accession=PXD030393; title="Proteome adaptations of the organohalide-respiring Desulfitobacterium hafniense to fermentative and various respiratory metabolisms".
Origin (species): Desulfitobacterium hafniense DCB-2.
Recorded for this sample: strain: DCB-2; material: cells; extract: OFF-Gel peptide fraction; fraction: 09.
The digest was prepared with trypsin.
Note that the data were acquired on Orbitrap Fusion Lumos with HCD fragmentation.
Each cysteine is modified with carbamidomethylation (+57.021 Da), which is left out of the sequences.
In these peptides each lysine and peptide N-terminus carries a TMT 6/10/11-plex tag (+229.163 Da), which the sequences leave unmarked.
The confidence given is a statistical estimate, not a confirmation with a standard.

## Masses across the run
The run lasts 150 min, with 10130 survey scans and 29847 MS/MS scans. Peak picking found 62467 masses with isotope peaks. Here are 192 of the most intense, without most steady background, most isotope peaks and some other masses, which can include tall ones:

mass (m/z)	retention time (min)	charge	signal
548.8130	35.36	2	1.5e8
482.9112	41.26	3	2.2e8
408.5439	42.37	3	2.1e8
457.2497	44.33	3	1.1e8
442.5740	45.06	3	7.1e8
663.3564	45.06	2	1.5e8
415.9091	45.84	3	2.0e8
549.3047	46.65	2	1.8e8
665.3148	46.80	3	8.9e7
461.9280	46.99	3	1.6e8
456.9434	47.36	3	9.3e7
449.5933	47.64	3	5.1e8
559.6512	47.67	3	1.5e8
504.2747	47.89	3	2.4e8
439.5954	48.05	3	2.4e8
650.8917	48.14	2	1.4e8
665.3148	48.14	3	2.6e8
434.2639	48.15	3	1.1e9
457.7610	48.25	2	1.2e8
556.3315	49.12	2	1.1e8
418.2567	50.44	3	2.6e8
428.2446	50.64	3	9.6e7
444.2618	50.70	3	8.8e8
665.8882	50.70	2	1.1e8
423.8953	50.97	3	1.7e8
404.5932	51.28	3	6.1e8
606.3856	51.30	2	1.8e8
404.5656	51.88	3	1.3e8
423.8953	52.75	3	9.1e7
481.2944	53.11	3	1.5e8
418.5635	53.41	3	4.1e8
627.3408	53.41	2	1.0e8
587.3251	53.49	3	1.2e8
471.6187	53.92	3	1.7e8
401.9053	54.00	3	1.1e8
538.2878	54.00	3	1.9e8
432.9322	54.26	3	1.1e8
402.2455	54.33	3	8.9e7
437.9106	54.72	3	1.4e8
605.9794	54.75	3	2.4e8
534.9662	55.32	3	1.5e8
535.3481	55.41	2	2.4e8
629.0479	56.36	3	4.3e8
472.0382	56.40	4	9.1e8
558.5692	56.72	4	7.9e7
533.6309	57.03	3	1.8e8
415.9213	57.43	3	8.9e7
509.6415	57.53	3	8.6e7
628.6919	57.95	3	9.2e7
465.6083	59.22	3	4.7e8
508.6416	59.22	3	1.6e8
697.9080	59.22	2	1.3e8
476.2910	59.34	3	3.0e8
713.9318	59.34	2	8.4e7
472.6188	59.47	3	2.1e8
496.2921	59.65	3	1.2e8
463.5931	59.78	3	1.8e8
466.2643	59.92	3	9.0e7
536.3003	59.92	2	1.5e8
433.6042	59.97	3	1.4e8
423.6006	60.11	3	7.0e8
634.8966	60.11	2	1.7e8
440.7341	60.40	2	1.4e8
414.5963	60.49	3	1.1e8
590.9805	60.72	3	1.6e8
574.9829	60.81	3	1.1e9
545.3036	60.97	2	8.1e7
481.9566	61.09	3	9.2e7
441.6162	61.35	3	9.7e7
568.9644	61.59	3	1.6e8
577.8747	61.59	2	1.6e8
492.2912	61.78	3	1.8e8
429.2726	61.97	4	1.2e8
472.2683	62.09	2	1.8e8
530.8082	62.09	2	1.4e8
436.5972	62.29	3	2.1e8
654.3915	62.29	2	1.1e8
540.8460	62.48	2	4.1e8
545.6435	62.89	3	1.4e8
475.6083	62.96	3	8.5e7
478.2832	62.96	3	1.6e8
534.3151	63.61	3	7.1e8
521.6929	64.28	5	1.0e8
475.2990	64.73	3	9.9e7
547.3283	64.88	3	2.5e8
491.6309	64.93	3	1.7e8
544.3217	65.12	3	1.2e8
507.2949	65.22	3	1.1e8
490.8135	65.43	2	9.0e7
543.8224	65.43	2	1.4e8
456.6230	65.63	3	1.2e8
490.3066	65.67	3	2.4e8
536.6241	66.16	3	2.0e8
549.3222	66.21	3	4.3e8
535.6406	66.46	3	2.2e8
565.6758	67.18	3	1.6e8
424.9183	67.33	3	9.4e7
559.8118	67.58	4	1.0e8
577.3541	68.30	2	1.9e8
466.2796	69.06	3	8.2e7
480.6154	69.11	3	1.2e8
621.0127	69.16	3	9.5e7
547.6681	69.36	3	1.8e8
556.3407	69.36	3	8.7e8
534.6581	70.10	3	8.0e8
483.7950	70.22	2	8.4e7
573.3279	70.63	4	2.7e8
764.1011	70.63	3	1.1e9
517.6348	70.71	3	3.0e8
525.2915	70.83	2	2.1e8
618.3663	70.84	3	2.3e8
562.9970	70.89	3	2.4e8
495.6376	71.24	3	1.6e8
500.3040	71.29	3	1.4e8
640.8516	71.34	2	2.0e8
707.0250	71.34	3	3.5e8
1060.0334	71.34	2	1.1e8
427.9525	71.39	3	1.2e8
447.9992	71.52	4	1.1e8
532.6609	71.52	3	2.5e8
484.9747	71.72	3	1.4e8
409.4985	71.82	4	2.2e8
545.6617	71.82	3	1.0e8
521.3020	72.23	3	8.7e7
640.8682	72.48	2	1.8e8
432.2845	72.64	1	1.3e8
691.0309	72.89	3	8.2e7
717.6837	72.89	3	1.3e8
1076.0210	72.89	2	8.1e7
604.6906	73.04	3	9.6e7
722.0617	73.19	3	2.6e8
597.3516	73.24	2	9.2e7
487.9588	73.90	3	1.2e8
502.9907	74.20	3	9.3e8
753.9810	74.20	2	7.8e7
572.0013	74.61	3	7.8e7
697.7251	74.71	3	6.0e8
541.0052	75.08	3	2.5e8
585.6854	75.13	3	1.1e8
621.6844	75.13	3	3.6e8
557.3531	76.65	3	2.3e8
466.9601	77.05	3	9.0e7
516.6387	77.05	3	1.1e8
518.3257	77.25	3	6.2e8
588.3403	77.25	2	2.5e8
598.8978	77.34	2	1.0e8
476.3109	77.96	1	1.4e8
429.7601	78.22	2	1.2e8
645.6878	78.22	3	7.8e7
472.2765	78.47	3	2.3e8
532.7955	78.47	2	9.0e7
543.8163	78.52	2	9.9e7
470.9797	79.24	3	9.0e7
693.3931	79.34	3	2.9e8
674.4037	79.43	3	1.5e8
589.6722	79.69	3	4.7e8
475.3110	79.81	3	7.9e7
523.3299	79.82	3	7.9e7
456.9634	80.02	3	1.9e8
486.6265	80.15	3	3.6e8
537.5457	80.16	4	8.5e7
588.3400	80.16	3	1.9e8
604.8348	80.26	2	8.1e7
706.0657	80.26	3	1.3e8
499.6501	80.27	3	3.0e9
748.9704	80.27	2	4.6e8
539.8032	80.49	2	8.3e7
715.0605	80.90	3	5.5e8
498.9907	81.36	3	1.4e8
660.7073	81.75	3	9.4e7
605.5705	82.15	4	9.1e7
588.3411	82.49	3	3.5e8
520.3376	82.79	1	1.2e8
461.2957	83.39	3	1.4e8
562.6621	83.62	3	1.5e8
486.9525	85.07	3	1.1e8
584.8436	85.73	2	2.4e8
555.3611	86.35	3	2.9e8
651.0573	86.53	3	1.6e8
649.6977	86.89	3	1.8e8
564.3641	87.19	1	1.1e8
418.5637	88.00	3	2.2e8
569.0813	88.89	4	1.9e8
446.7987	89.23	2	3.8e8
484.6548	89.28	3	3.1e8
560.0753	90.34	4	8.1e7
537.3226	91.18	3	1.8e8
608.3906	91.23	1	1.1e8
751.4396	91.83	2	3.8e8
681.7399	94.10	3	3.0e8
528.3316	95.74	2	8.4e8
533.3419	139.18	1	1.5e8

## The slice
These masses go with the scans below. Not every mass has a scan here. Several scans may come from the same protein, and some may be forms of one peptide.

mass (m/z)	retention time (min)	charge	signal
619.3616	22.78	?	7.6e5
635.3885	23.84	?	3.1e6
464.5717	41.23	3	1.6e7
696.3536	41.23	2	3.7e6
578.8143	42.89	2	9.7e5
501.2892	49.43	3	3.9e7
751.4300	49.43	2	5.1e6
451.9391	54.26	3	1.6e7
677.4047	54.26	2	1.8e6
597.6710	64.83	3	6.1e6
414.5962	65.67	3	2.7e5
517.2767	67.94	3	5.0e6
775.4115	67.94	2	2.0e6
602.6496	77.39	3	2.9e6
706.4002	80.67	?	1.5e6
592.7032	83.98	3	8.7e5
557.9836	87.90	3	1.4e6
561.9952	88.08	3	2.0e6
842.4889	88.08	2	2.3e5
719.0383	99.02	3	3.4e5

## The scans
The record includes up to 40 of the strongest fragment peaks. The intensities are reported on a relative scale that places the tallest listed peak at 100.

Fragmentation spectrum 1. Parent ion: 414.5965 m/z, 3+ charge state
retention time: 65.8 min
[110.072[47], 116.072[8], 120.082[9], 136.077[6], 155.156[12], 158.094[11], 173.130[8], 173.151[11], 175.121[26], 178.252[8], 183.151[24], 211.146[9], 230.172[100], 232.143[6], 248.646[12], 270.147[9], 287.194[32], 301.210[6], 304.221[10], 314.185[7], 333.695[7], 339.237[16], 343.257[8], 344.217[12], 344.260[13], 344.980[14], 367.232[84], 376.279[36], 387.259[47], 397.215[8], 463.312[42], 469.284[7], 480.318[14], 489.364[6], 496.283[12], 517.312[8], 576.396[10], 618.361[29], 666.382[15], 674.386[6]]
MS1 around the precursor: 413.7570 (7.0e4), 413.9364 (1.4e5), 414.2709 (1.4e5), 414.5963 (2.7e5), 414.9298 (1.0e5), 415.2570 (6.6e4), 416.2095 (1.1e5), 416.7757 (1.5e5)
ID: HLADLSK
Assignment confidence: 99%
Source protein: Enolase 1 (ENO1, P00924, Saccharomyces cerevisiae), a common contaminant
Fragment ions:
110.07,immonium H
230.17,cleaved tag
333.70,b4++
339.24,a1
367.23,b1
376.28,y1
463.31,y2
480.32,b2
576.40,y3
666.38,b4

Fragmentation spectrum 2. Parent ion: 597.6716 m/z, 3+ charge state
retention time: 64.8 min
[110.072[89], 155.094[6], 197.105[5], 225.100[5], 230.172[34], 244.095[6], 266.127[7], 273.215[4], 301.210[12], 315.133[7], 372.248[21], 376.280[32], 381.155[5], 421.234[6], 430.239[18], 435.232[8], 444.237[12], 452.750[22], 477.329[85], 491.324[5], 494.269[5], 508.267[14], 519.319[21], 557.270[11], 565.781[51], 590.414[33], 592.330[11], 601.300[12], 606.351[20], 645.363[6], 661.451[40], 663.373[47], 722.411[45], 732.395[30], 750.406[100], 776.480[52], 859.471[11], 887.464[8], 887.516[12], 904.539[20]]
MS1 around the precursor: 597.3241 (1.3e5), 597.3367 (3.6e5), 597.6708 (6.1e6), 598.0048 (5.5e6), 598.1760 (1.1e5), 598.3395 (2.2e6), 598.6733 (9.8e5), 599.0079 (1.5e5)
ID: AAFSGSHQDAITK
Assignment confidence: 99%
Source protein: 2-isopropylmalate synthase (leuA, Q24PE3)
Fragment ions:
110.07,immonium H
197.11,internal SH-CO
225.10,internal SH
230.17,cleaved tag
244.10,internal QD
266.13,internal HQ
273.22,a1
301.21,b1
315.13,internal QDA
372.25,b2
376.28,y1
381.16,internal HQD
435.23,b7-H2O++
444.24,b7++
477.33,y2
491.32,a3
508.27,b8++
519.32,b3
557.27,b9-NH3++
565.78,b9++
590.41,y3
601.30,b10++
606.35,b4
645.36,b5-H2O
661.45,y4
663.37,b5
722.41,a6
732.40,b6-H2O
750.41,b6
776.48,y5
859.47,a7
887.46,b7
887.52,y6-NH3
904.54,y6

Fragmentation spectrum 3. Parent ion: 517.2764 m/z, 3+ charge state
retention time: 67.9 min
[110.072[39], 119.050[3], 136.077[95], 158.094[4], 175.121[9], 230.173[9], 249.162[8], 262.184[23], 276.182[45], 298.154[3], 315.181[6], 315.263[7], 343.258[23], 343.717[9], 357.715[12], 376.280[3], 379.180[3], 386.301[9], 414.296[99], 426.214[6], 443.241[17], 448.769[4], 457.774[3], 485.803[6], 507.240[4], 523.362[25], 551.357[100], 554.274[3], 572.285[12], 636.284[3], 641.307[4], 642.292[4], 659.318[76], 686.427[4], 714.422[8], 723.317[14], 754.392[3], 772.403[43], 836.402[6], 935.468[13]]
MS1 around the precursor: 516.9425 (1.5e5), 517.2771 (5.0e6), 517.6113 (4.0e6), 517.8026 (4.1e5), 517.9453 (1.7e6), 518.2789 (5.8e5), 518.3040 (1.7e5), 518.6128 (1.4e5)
ID: LAHYLSEQGM(ox)R
Assignment confidence: 99%
Source protein: Cobyrinic acid ac-diamide synthase (Dhaf_2799, B8FXA4)
Fragment ions:
110.07,immonium H
136.08,immonium Y
158.09,y1-NH3
175.12,y1
230.17,cleaved tag
276.18,b3++
315.18,y3-CH4SO
315.26,a1
343.26,b1
357.72,b4++
379.18,y3
386.30,a2
414.30,b2
443.24,y4-CH4SO
448.77,b6-H2O++
457.77,b6++
507.24,y4
523.36,a3
551.36,b3
572.29,y5-CH4SO
636.28,y5
659.32,y6-CH4SO
686.43,a4
714.42,b4
723.32,y6
772.40,y7-CH4SO
836.40,y7
935.47,y8-CH4SO

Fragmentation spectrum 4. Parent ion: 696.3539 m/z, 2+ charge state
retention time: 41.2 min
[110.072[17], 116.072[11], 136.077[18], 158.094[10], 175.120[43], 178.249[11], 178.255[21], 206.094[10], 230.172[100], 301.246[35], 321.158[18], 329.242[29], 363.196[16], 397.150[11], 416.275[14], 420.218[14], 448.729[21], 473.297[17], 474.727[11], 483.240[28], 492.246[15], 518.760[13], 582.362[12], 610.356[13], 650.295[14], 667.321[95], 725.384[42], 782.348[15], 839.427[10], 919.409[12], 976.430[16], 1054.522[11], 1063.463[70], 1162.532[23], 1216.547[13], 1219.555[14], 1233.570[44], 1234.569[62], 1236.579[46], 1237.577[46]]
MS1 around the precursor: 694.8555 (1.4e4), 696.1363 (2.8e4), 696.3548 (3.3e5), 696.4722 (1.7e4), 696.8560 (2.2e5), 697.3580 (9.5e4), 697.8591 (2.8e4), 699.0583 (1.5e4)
ID: VSGHDNGSAYR
Assignment confidence: 99%
Source protein: Prokaryotic membrane lipoprotein lipid attachment site profile (Dhaf_0293, B8G0U2)
Fragment ions:
110.07,immonium H
136.08,immonium Y
158.09,y1-NH3
175.12,y1
230.17,cleaved tag
301.25,a1
321.16,y2-NH3
329.24,b1
363.20,b5++
397.15,internal SGHD
416.28,b2
420.22,b6++
448.73,b7++
473.30,b3
483.24,b8-H2O++
492.25,b8++
518.76,b9-H2O++
582.36,a4
610.36,b4
650.30,y6-NH3
667.32,y6
725.38,b5
782.35,y7
839.43,b6
919.41,y8
976.43,y9
1054.52,b9
1063.46,y10

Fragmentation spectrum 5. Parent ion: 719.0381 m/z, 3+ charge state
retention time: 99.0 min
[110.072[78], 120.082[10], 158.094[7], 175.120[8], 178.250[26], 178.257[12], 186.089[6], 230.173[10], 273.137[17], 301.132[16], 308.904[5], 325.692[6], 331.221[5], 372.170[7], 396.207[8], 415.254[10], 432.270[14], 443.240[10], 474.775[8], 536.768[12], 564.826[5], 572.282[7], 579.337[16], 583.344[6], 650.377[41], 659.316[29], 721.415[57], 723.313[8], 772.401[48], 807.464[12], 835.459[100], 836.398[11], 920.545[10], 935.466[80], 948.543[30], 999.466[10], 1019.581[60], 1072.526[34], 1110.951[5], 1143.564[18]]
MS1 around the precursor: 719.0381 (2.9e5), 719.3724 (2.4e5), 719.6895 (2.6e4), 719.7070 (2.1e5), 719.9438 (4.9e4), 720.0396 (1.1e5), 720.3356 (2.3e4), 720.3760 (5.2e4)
Relative to scan 3, this peptide measures about 605.29 Da heavier. The peaks in common include that scan's y1, y6 and y7. Shifted by that mass: scan 3's b1 to 948.54 (b7 here), b2 to 1019.58 (b8 here).
ID: TTFAANLAHYLSEQGM(ox)R
Assignment confidence: 99%
Source protein: Cobyrinic acid ac-diamide synthase (Dhaf_2799, B8FXA4)
Fragment ions:
110.07,immonium H
120.08,immonium F
158.09,y1-NH3
175.12,y1
186.09,internal AN
230.17,cleaved tag
273.14,internal HY-CO
301.13,internal HY
331.22,b1
372.17,internal AHY
432.27,b2
443.24,y4-CH4SO
572.28,y5-CH4SO
579.34,b3
650.38,b4
659.32,y6-CH4SO
721.42,b5
723.31,y6
772.40,y7-CH4SO
807.46,a6
835.46,b6
836.40,y7
920.55,a7
935.47,y8-CH4SO
948.54,b7
999.47,y8
1019.58,b8
1072.53,y9-CH4SO
1143.56,y10-CH4SO

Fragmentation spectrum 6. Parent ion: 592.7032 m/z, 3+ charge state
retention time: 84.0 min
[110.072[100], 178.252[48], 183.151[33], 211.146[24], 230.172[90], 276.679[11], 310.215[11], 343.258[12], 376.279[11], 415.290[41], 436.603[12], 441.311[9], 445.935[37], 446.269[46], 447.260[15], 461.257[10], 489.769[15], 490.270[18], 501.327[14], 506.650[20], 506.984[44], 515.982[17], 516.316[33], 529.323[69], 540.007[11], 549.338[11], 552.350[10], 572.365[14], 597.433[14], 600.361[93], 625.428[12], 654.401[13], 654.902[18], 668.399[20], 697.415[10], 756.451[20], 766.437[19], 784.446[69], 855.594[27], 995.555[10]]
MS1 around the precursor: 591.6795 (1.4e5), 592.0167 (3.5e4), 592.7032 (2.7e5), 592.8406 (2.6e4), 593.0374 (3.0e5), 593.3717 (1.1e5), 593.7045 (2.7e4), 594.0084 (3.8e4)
ID: LGEAPSHGKPIVL
Assignment confidence: 99%
Source protein: Sporulation initiation inhibitor protein Soj (Dhaf_4954, B8G0L0)
Fragment ions:
110.07,immonium H
183.15,internal PI-CO
211.15,internal PI
230.17,cleaved tag
310.22,internal PIV
343.26,b1
415.29,internal GK
441.31,y4
461.26,b7++
489.77,b8++
490.27,b8++ 13C
501.33,a3
529.32,b3
552.35,internal HGK
572.37,a4
600.36,b4
625.43,internal GKPI
668.40,b9++
697.42,b5
756.45,a6
766.44,b6-H2O
784.45,b6
855.59,y6

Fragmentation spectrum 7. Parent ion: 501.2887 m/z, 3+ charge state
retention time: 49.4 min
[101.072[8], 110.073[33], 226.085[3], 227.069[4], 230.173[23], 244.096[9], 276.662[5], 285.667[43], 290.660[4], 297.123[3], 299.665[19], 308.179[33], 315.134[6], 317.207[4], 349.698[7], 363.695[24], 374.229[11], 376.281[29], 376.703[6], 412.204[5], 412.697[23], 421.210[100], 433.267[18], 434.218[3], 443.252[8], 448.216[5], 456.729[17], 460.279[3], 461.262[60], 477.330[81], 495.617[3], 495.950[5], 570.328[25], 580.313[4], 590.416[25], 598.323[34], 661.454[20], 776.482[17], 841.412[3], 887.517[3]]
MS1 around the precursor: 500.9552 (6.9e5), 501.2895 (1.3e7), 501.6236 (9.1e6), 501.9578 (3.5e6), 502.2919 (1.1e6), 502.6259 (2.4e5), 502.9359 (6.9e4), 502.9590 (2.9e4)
Against scan 2, the neutral mass is about 289.15 Da lighter. Recurring here: that scan's y1, y2, y3, y4 and y5. Moved by the same mass, divided by the ion's charge: that scan's b4 to 317.21 (b1 here), b5 to 374.23 (b2 here), b6 to 461.26 (b3 here), b7 to 598.32 (b4 here), b7++ to 299.67 (b4++ here).
ID: SGSHQDAITK
Assignment confidence: 99%
Source protein: 2-isopropylmalate synthase (leuA, Q24PE3)
Fragment ions:
101.07,immonium Q
110.07,immonium H
230.17,cleaved tag
244.10,internal QD
290.66,b4-H2O++
299.67,b4++
315.13,internal QDA
317.21,b1
363.70,b5++
374.23,b2
376.28,y1
412.20,b6-H2O++
412.70,b6-NH3++
421.21,b6++
433.27,a3
443.25,b3-H2O
448.22,b7-NH3++
456.73,b7++
461.26,b3
477.33,y2
495.62,prec-NH3+++
495.95,prec-NH3+++ 13C
570.33,a4
580.31,b4-H2O
590.42,y3
598.32,b4
661.45,y4
776.48,y5
841.41,b6
887.52,y6-NH3

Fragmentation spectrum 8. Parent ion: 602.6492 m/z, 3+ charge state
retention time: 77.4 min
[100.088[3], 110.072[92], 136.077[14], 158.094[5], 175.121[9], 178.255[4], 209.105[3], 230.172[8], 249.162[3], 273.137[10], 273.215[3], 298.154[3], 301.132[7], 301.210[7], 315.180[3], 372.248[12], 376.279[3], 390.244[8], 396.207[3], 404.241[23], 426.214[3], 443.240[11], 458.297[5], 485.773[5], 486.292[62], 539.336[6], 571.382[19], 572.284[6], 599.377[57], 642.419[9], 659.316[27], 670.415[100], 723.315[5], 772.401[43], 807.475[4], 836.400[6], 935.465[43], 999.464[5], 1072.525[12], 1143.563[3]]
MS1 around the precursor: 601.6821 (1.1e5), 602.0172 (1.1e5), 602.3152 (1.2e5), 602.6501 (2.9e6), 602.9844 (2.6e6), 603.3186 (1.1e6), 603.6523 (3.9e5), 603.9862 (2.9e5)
Compared with scan 3, this peptide measures about 256.12 Da heavier. Shared peaks include scan 3's y1, y6 and y7. Moved by the same mass, divided by the ion's charge: that scan's b1 to 599.38 (b4 here), b2 to 670.42 (b5 here), b3 to 807.48 (b6 here), b3++ to 404.24 (b6++ here), b4++ to 485.77 (b7++ here).
ID: AANLAHYLSEQGM(ox)R
Assignment confidence: 99%
Source protein: Cobyrinic acid ac-diamide synthase (Dhaf_2799, B8FXA4)
Fragment ions:
110.07,immonium H
136.08,immonium Y
158.09,y1-NH3
175.12,y1
209.11,internal AH
230.17,cleaved tag
273.14,internal HY-CO
273.22,a1
301.13,internal HY
301.21,b1
315.18,y3-CH4SO
372.25,b2
404.24,b6++
443.24,y4-CH4SO
458.30,a3
485.77,b7++
486.29,b3
571.38,a4
572.28,y5-CH4SO
599.38,b4
642.42,a5
659.32,y6-CH4SO
670.42,b5
723.32,y6
772.40,y7-CH4SO
807.48,b6
836.40,y7
935.47,y8-CH4SO
999.46,y8
1072.53,y9-CH4SO
1143.56,y10-CH4SO

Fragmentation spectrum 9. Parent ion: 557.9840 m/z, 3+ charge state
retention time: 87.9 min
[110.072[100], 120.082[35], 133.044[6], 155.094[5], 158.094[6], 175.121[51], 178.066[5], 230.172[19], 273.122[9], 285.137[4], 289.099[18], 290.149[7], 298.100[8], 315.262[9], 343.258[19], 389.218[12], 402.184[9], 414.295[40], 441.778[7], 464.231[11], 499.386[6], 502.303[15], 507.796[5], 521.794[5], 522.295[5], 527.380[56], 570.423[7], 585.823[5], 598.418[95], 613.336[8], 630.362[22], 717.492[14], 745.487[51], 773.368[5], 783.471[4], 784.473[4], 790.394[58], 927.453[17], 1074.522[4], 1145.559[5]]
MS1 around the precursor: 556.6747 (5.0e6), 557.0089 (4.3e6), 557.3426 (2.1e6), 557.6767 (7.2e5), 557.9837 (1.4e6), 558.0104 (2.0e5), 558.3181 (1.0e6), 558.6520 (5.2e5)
ID: IALAFHCQIVDR
Assignment confidence: 99%
Source protein: 5-formyltetrahydrofolate cyclo-ligase (Dhaf_1395, B8G2D3)
Fragment ions:
110.07,immonium H
120.08,immonium F
133.04,immonium C(cam)
158.09,y1-NH3
175.12,y1
230.17,cleaved tag
273.12,y2-NH3
285.14,internal FH
289.10,internal CQ
290.15,y2
298.10,internal HC
315.26,a1
343.26,b1
389.22,y3
402.18,internal CQI
414.30,b2
441.78,b6++
464.23,y7++
499.39,a3
502.30,y4
521.79,b7++
522.30,b7++ 13C
527.38,b3
570.42,a4
585.82,b8++
598.42,b4
613.34,y5-NH3
630.36,y5
717.49,a5
745.49,b5
773.37,y6-NH3
790.39,y6
927.45,y7
1074.52,y8
1145.56,y9

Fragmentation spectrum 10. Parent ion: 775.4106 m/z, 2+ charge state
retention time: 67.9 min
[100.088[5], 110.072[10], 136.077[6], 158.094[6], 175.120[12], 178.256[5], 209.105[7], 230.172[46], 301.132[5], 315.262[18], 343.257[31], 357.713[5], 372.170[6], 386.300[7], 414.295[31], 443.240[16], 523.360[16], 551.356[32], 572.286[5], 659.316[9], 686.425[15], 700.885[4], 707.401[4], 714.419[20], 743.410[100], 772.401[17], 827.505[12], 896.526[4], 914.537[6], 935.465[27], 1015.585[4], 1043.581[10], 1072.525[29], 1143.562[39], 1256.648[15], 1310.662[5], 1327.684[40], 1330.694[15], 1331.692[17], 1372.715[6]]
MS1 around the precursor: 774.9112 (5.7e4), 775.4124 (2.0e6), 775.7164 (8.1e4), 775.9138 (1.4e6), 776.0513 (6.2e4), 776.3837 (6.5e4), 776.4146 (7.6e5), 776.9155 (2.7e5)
The same neutral mass as scan 3, at another charge and at about the same time. Shared peaks include that scan's b1, b2, b3, b4 and y1.
ID: LAHYLSEQGM(ox)R
Assignment confidence: 99%
Source protein: Cobyrinic acid ac-diamide synthase (Dhaf_2799, B8FXA4)
Fragment ions:
110.07,immonium H
136.08,immonium Y
158.09,y1-NH3
175.12,y1
230.17,cleaved tag
315.26,a1
343.26,b1
372.17,internal AHY
386.30,a2
414.30,b2
443.24,y4-CH4SO
523.36,a3
551.36,b3
572.29,y5-CH4SO
659.32,y6-CH4SO
686.43,a4
714.42,b4
743.41,prec-CH4SO++
772.40,y7-CH4SO
827.51,b5
896.53,b6-H2O
914.54,b6
935.47,y8-CH4SO
1015.59,a7
1043.58,b7
1072.53,y9-CH4SO
1143.56,y10-CH4SO

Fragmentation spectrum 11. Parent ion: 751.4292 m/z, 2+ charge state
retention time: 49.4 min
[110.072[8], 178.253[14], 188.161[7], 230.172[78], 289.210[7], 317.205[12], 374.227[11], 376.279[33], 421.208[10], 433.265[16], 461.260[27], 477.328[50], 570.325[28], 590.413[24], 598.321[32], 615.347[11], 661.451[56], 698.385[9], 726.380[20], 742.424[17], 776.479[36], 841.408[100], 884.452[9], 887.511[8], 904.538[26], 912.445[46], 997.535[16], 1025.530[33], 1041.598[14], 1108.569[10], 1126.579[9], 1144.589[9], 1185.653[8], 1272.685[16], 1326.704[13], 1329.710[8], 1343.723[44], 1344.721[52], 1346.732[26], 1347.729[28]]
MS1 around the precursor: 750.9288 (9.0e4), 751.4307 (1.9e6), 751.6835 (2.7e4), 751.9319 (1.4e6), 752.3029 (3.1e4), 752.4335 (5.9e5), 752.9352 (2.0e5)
The same neutral mass as scan 7, at another charge and at about the same time. The peaks in common include scan 7's b4, b6, b6++, y1, y2, y3, y4 and y5.
ID: SGSHQDAITK
Assignment confidence: 99%
Source protein: 2-isopropylmalate synthase (leuA, Q24PE3)
Fragment ions:
110.07,immonium H
230.17,cleaved tag
289.21,a1
317.21,b1
374.23,b2
376.28,y1
421.21,b6++
433.27,a3
461.26,b3
477.33,y2
570.33,a4
590.41,y3
598.32,b4
661.45,y4
698.39,a5
726.38,b5
742.42,prec-H2O++
776.48,y5
841.41,b6
884.45,a7
887.51,y6-NH3
904.54,y6
912.45,b7
997.54,a8
1025.53,b8
1041.60,y7
1108.57,b9-H2O
1126.58,b9
1185.65,y9

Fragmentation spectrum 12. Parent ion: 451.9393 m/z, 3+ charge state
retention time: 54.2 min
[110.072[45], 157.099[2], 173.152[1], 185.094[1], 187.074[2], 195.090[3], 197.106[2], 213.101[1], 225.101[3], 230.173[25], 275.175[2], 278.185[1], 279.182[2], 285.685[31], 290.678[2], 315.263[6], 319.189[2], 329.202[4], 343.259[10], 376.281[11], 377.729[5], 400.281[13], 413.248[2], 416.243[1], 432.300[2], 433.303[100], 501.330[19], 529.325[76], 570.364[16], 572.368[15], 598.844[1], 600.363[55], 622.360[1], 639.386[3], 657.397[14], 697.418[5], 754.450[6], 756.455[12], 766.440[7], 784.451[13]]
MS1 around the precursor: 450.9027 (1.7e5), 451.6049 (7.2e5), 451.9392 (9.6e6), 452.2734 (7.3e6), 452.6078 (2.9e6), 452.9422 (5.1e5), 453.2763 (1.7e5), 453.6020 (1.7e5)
Relative to scan 6, the neutral mass is about 422.29 Da lighter. Shared peaks include scan 6's b1, b3, b4, b5 and b6. Shifted by that mass: scan 6's y6 to 433.30 (y2 here).
ID: LGEAPSHGK
Assignment confidence: 99%
Source protein: Sporulation initiation inhibitor protein Soj (Dhaf_4954, B8G0L0)
Fragment ions:
110.07,immonium H
157.10,internal PS-CO
185.09,internal PS
187.07,internal GE
195.09,internal HG
197.11,internal SH-CO
225.10,internal SH
230.17,cleaved tag
285.69,y3++
315.26,a1
329.20,y4++
343.26,b1
376.28,y1
377.73,y5++
400.28,b2
413.25,y6++
433.30,y2
501.33,a3
529.33,b3
570.36,y3
572.37,a4
600.36,b4
639.39,y4-H2O
657.40,y4
697.42,b5
754.45,y5
756.46,a6
766.44,b6-H2O
784.45,b6

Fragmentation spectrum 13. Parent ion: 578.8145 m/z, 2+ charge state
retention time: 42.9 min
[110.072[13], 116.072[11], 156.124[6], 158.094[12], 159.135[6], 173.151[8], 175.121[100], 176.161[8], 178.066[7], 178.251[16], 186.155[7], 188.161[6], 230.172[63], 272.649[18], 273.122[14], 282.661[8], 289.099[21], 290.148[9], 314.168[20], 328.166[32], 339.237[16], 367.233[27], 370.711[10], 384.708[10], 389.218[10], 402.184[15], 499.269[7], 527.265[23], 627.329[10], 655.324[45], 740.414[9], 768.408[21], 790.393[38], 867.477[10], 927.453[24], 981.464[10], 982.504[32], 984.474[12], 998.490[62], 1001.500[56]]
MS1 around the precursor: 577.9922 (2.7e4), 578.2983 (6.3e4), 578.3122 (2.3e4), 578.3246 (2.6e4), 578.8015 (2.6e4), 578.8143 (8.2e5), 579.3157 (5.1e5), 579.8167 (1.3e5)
Compared with scan 9, this peptide measures about 515.32 Da lighter. Recurring here: scan 9's y1, y2, y3 and y6.
ID: HCQIVDR
Assignment confidence: 99%
Source protein: 5-formyltetrahydrofolate cyclo-ligase (Dhaf_1395, B8G2D3)
Fragment ions:
110.07,immonium H
158.09,y1-NH3
175.12,y1
230.17,cleaved tag
273.12,y2-NH3
289.10,internal CQ
290.15,y2
339.24,a1
367.23,b1
384.71,b4++
389.22,y3
402.18,internal CQI
499.27,a2
527.27,b2
627.33,a3
655.32,b3
740.41,a4
768.41,b4
790.39,y6
867.48,b5
982.50,b6

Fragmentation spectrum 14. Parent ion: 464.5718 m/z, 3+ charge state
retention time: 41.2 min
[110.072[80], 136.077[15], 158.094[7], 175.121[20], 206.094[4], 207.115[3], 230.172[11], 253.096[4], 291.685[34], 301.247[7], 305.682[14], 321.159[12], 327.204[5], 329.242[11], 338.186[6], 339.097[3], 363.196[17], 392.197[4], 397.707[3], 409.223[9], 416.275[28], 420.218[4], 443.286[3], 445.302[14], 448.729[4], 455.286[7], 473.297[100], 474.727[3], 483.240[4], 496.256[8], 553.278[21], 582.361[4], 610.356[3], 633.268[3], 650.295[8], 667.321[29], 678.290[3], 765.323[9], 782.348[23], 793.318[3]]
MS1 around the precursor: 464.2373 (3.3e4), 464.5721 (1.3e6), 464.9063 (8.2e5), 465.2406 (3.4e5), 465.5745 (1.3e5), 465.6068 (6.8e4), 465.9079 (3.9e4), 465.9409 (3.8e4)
Same neutral mass as scan 4, in a different charge state and at about the same time. Shared peaks include scan 4's b3, b4, b5++, b6++, b7++, y1, y6 and y7.
ID: VSGHDNGSAYR
Assignment confidence: 99%
Source protein: Prokaryotic membrane lipoprotein lipid attachment site profile (Dhaf_0293, B8G0U2)
Fragment ions:
110.07,immonium H
136.08,immonium Y
158.09,y1-NH3
175.12,y1
230.17,cleaved tag
253.10,internal HD
301.25,a1
305.68,b4++
321.16,y2-NH3
329.24,b1
338.19,y2
363.20,b5++
392.20,y3-NH3
409.22,y3
416.28,b2
420.22,b6++
445.30,a3
448.73,b7++
455.29,b3-H2O
473.30,b3
483.24,b8-H2O++
496.26,y4
553.28,y5
582.36,a4
610.36,b4
650.30,y6-NH3
667.32,y6
765.32,y7-NH3
782.35,y7

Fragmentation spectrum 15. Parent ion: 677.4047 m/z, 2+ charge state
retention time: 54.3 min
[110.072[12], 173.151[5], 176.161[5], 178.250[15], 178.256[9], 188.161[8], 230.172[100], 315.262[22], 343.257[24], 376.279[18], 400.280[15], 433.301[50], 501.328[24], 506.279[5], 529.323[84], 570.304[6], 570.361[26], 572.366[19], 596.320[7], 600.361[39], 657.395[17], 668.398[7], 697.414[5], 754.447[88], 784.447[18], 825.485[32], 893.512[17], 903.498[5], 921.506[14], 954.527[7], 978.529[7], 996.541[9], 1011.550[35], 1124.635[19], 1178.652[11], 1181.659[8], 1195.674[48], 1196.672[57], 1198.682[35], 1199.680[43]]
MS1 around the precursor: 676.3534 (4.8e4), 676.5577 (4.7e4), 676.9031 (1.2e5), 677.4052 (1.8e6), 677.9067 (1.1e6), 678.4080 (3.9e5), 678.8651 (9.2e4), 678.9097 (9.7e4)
Same neutral mass as scan 12, at another charge and at about the same time. Recurring here: scan 12's b4, b5, b6, y1, y2, y3, y4 and y5.
ID: LGEAPSHGK
Assignment confidence: 99%
Source protein: Sporulation initiation inhibitor protein Soj (Dhaf_4954, B8G0L0)
Fragment ions:
110.07,immonium H
230.17,cleaved tag
315.26,a1
343.26,b1
376.28,y1
400.28,b2
433.30,y2
501.33,a3
506.28,y8++
529.32,b3
570.36,y3
572.37,a4
600.36,b4
657.40,y4
668.40,prec-H2O++
697.41,b5
754.45,y5
784.45,b6
825.49,y6
893.51,a7
903.50,b7-H2O
921.51,b7
954.53,y7
978.53,b8
1011.55,y8

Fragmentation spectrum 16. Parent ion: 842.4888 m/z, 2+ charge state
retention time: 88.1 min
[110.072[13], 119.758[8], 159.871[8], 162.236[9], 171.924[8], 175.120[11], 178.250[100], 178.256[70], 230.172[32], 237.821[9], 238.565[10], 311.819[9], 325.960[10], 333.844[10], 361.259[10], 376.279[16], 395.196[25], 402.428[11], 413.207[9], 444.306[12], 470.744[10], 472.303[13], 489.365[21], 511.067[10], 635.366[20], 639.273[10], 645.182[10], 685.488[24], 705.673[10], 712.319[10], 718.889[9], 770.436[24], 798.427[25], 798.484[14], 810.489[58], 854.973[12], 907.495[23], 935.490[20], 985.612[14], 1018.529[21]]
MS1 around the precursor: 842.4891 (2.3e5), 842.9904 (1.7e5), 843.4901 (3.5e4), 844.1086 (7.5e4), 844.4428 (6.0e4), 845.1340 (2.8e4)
ID: LEYYHM(ox)LLK
Assignment confidence: 99%
Source protein: 2-isopropylmalate synthase (leuA, Q24PE3)
Fragment ions:
110.07,immonium H
230.17,cleaved tag
376.28,y1
444.31,a2
472.30,b2
489.37,y2
635.37,b3
685.49,y4-CH4SO
770.44,a4
798.43,b4
810.49,prec-CH4SO++
907.50,a5
935.49,b5
985.61,y6-CH4SO
1018.53,b6-CH4SO

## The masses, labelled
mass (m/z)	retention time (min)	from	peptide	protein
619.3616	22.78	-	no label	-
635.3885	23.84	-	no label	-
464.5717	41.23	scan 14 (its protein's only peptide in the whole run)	VSGHDNGSAYR	Prokaryotic membrane lipoprotein lipid attachment site profile (B8G0U2) (rests on one peptide)
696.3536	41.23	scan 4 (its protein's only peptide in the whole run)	VSGHDNGSAYR	Prokaryotic membrane lipoprotein lipid attachment site profile (B8G0U2) (rests on one peptide)
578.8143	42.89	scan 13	HCQIVDR	5-formyltetrahydrofolate cyclo-ligase (B8G2D3)
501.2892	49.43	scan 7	SGSHQDAITK	leuA
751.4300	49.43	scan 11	SGSHQDAITK	leuA
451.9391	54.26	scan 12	LGEAPSHGK	Sporulation initiation inhibitor protein Soj (B8G0L0)
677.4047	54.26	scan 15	LGEAPSHGK	Sporulation initiation inhibitor protein Soj (B8G0L0)
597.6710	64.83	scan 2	AAFSGSHQDAITK	leuA
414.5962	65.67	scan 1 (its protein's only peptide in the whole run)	HLADLSK	ENO1 of Saccharomyces cerevisiae, a contaminant (rests on one peptide)
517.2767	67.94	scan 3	LAHYLSEQGM(ox)R	Cobyrinic acid ac-diamide synthase (B8FXA4)
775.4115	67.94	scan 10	LAHYLSEQGM(ox)R	Cobyrinic acid ac-diamide synthase (B8FXA4)
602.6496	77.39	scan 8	AANLAHYLSEQGM(ox)R	Cobyrinic acid ac-diamide synthase (B8FXA4)
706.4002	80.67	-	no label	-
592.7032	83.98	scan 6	LGEAPSHGKPIVL	Sporulation initiation inhibitor protein Soj (B8G0L0)
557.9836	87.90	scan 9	IALAFHCQIVDR	5-formyltetrahydrofolate cyclo-ligase (B8G2D3)
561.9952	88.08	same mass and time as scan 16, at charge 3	LEYYHM(ox)LLK	leuA
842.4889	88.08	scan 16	LEYYHM(ox)LLK	leuA
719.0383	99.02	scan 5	TTFAANLAHYLSEQGM(ox)R	Cobyrinic acid ac-diamide synthase (B8FXA4)

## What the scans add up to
- Scans 2, 7, 11 and 16: 3 peptides of 2-isopropylmalate synthase (leuA, Q24PE3). These scans cover residues 55-63 and 331-343 of its 557 residues.
- Scans 3, 5, 8 and 10: 3 peptides of Cobyrinic acid ac-diamide synthase (Dhaf_2799, B8FXA4). These scans cover residues 14-30 of its 255 residues.
- Scans 6, 12 and 15: 2 peptides of Sporulation initiation inhibitor protein Soj (Dhaf_4954, B8G0L0). These scans cover residues 219-231 of its 253 residues.
- Scans 9 and 13: 2 peptides of 5-formyltetrahydrofolate cyclo-ligase (Dhaf_1395, B8G2D3). These scans cover residues 163-174 of its 200 residues.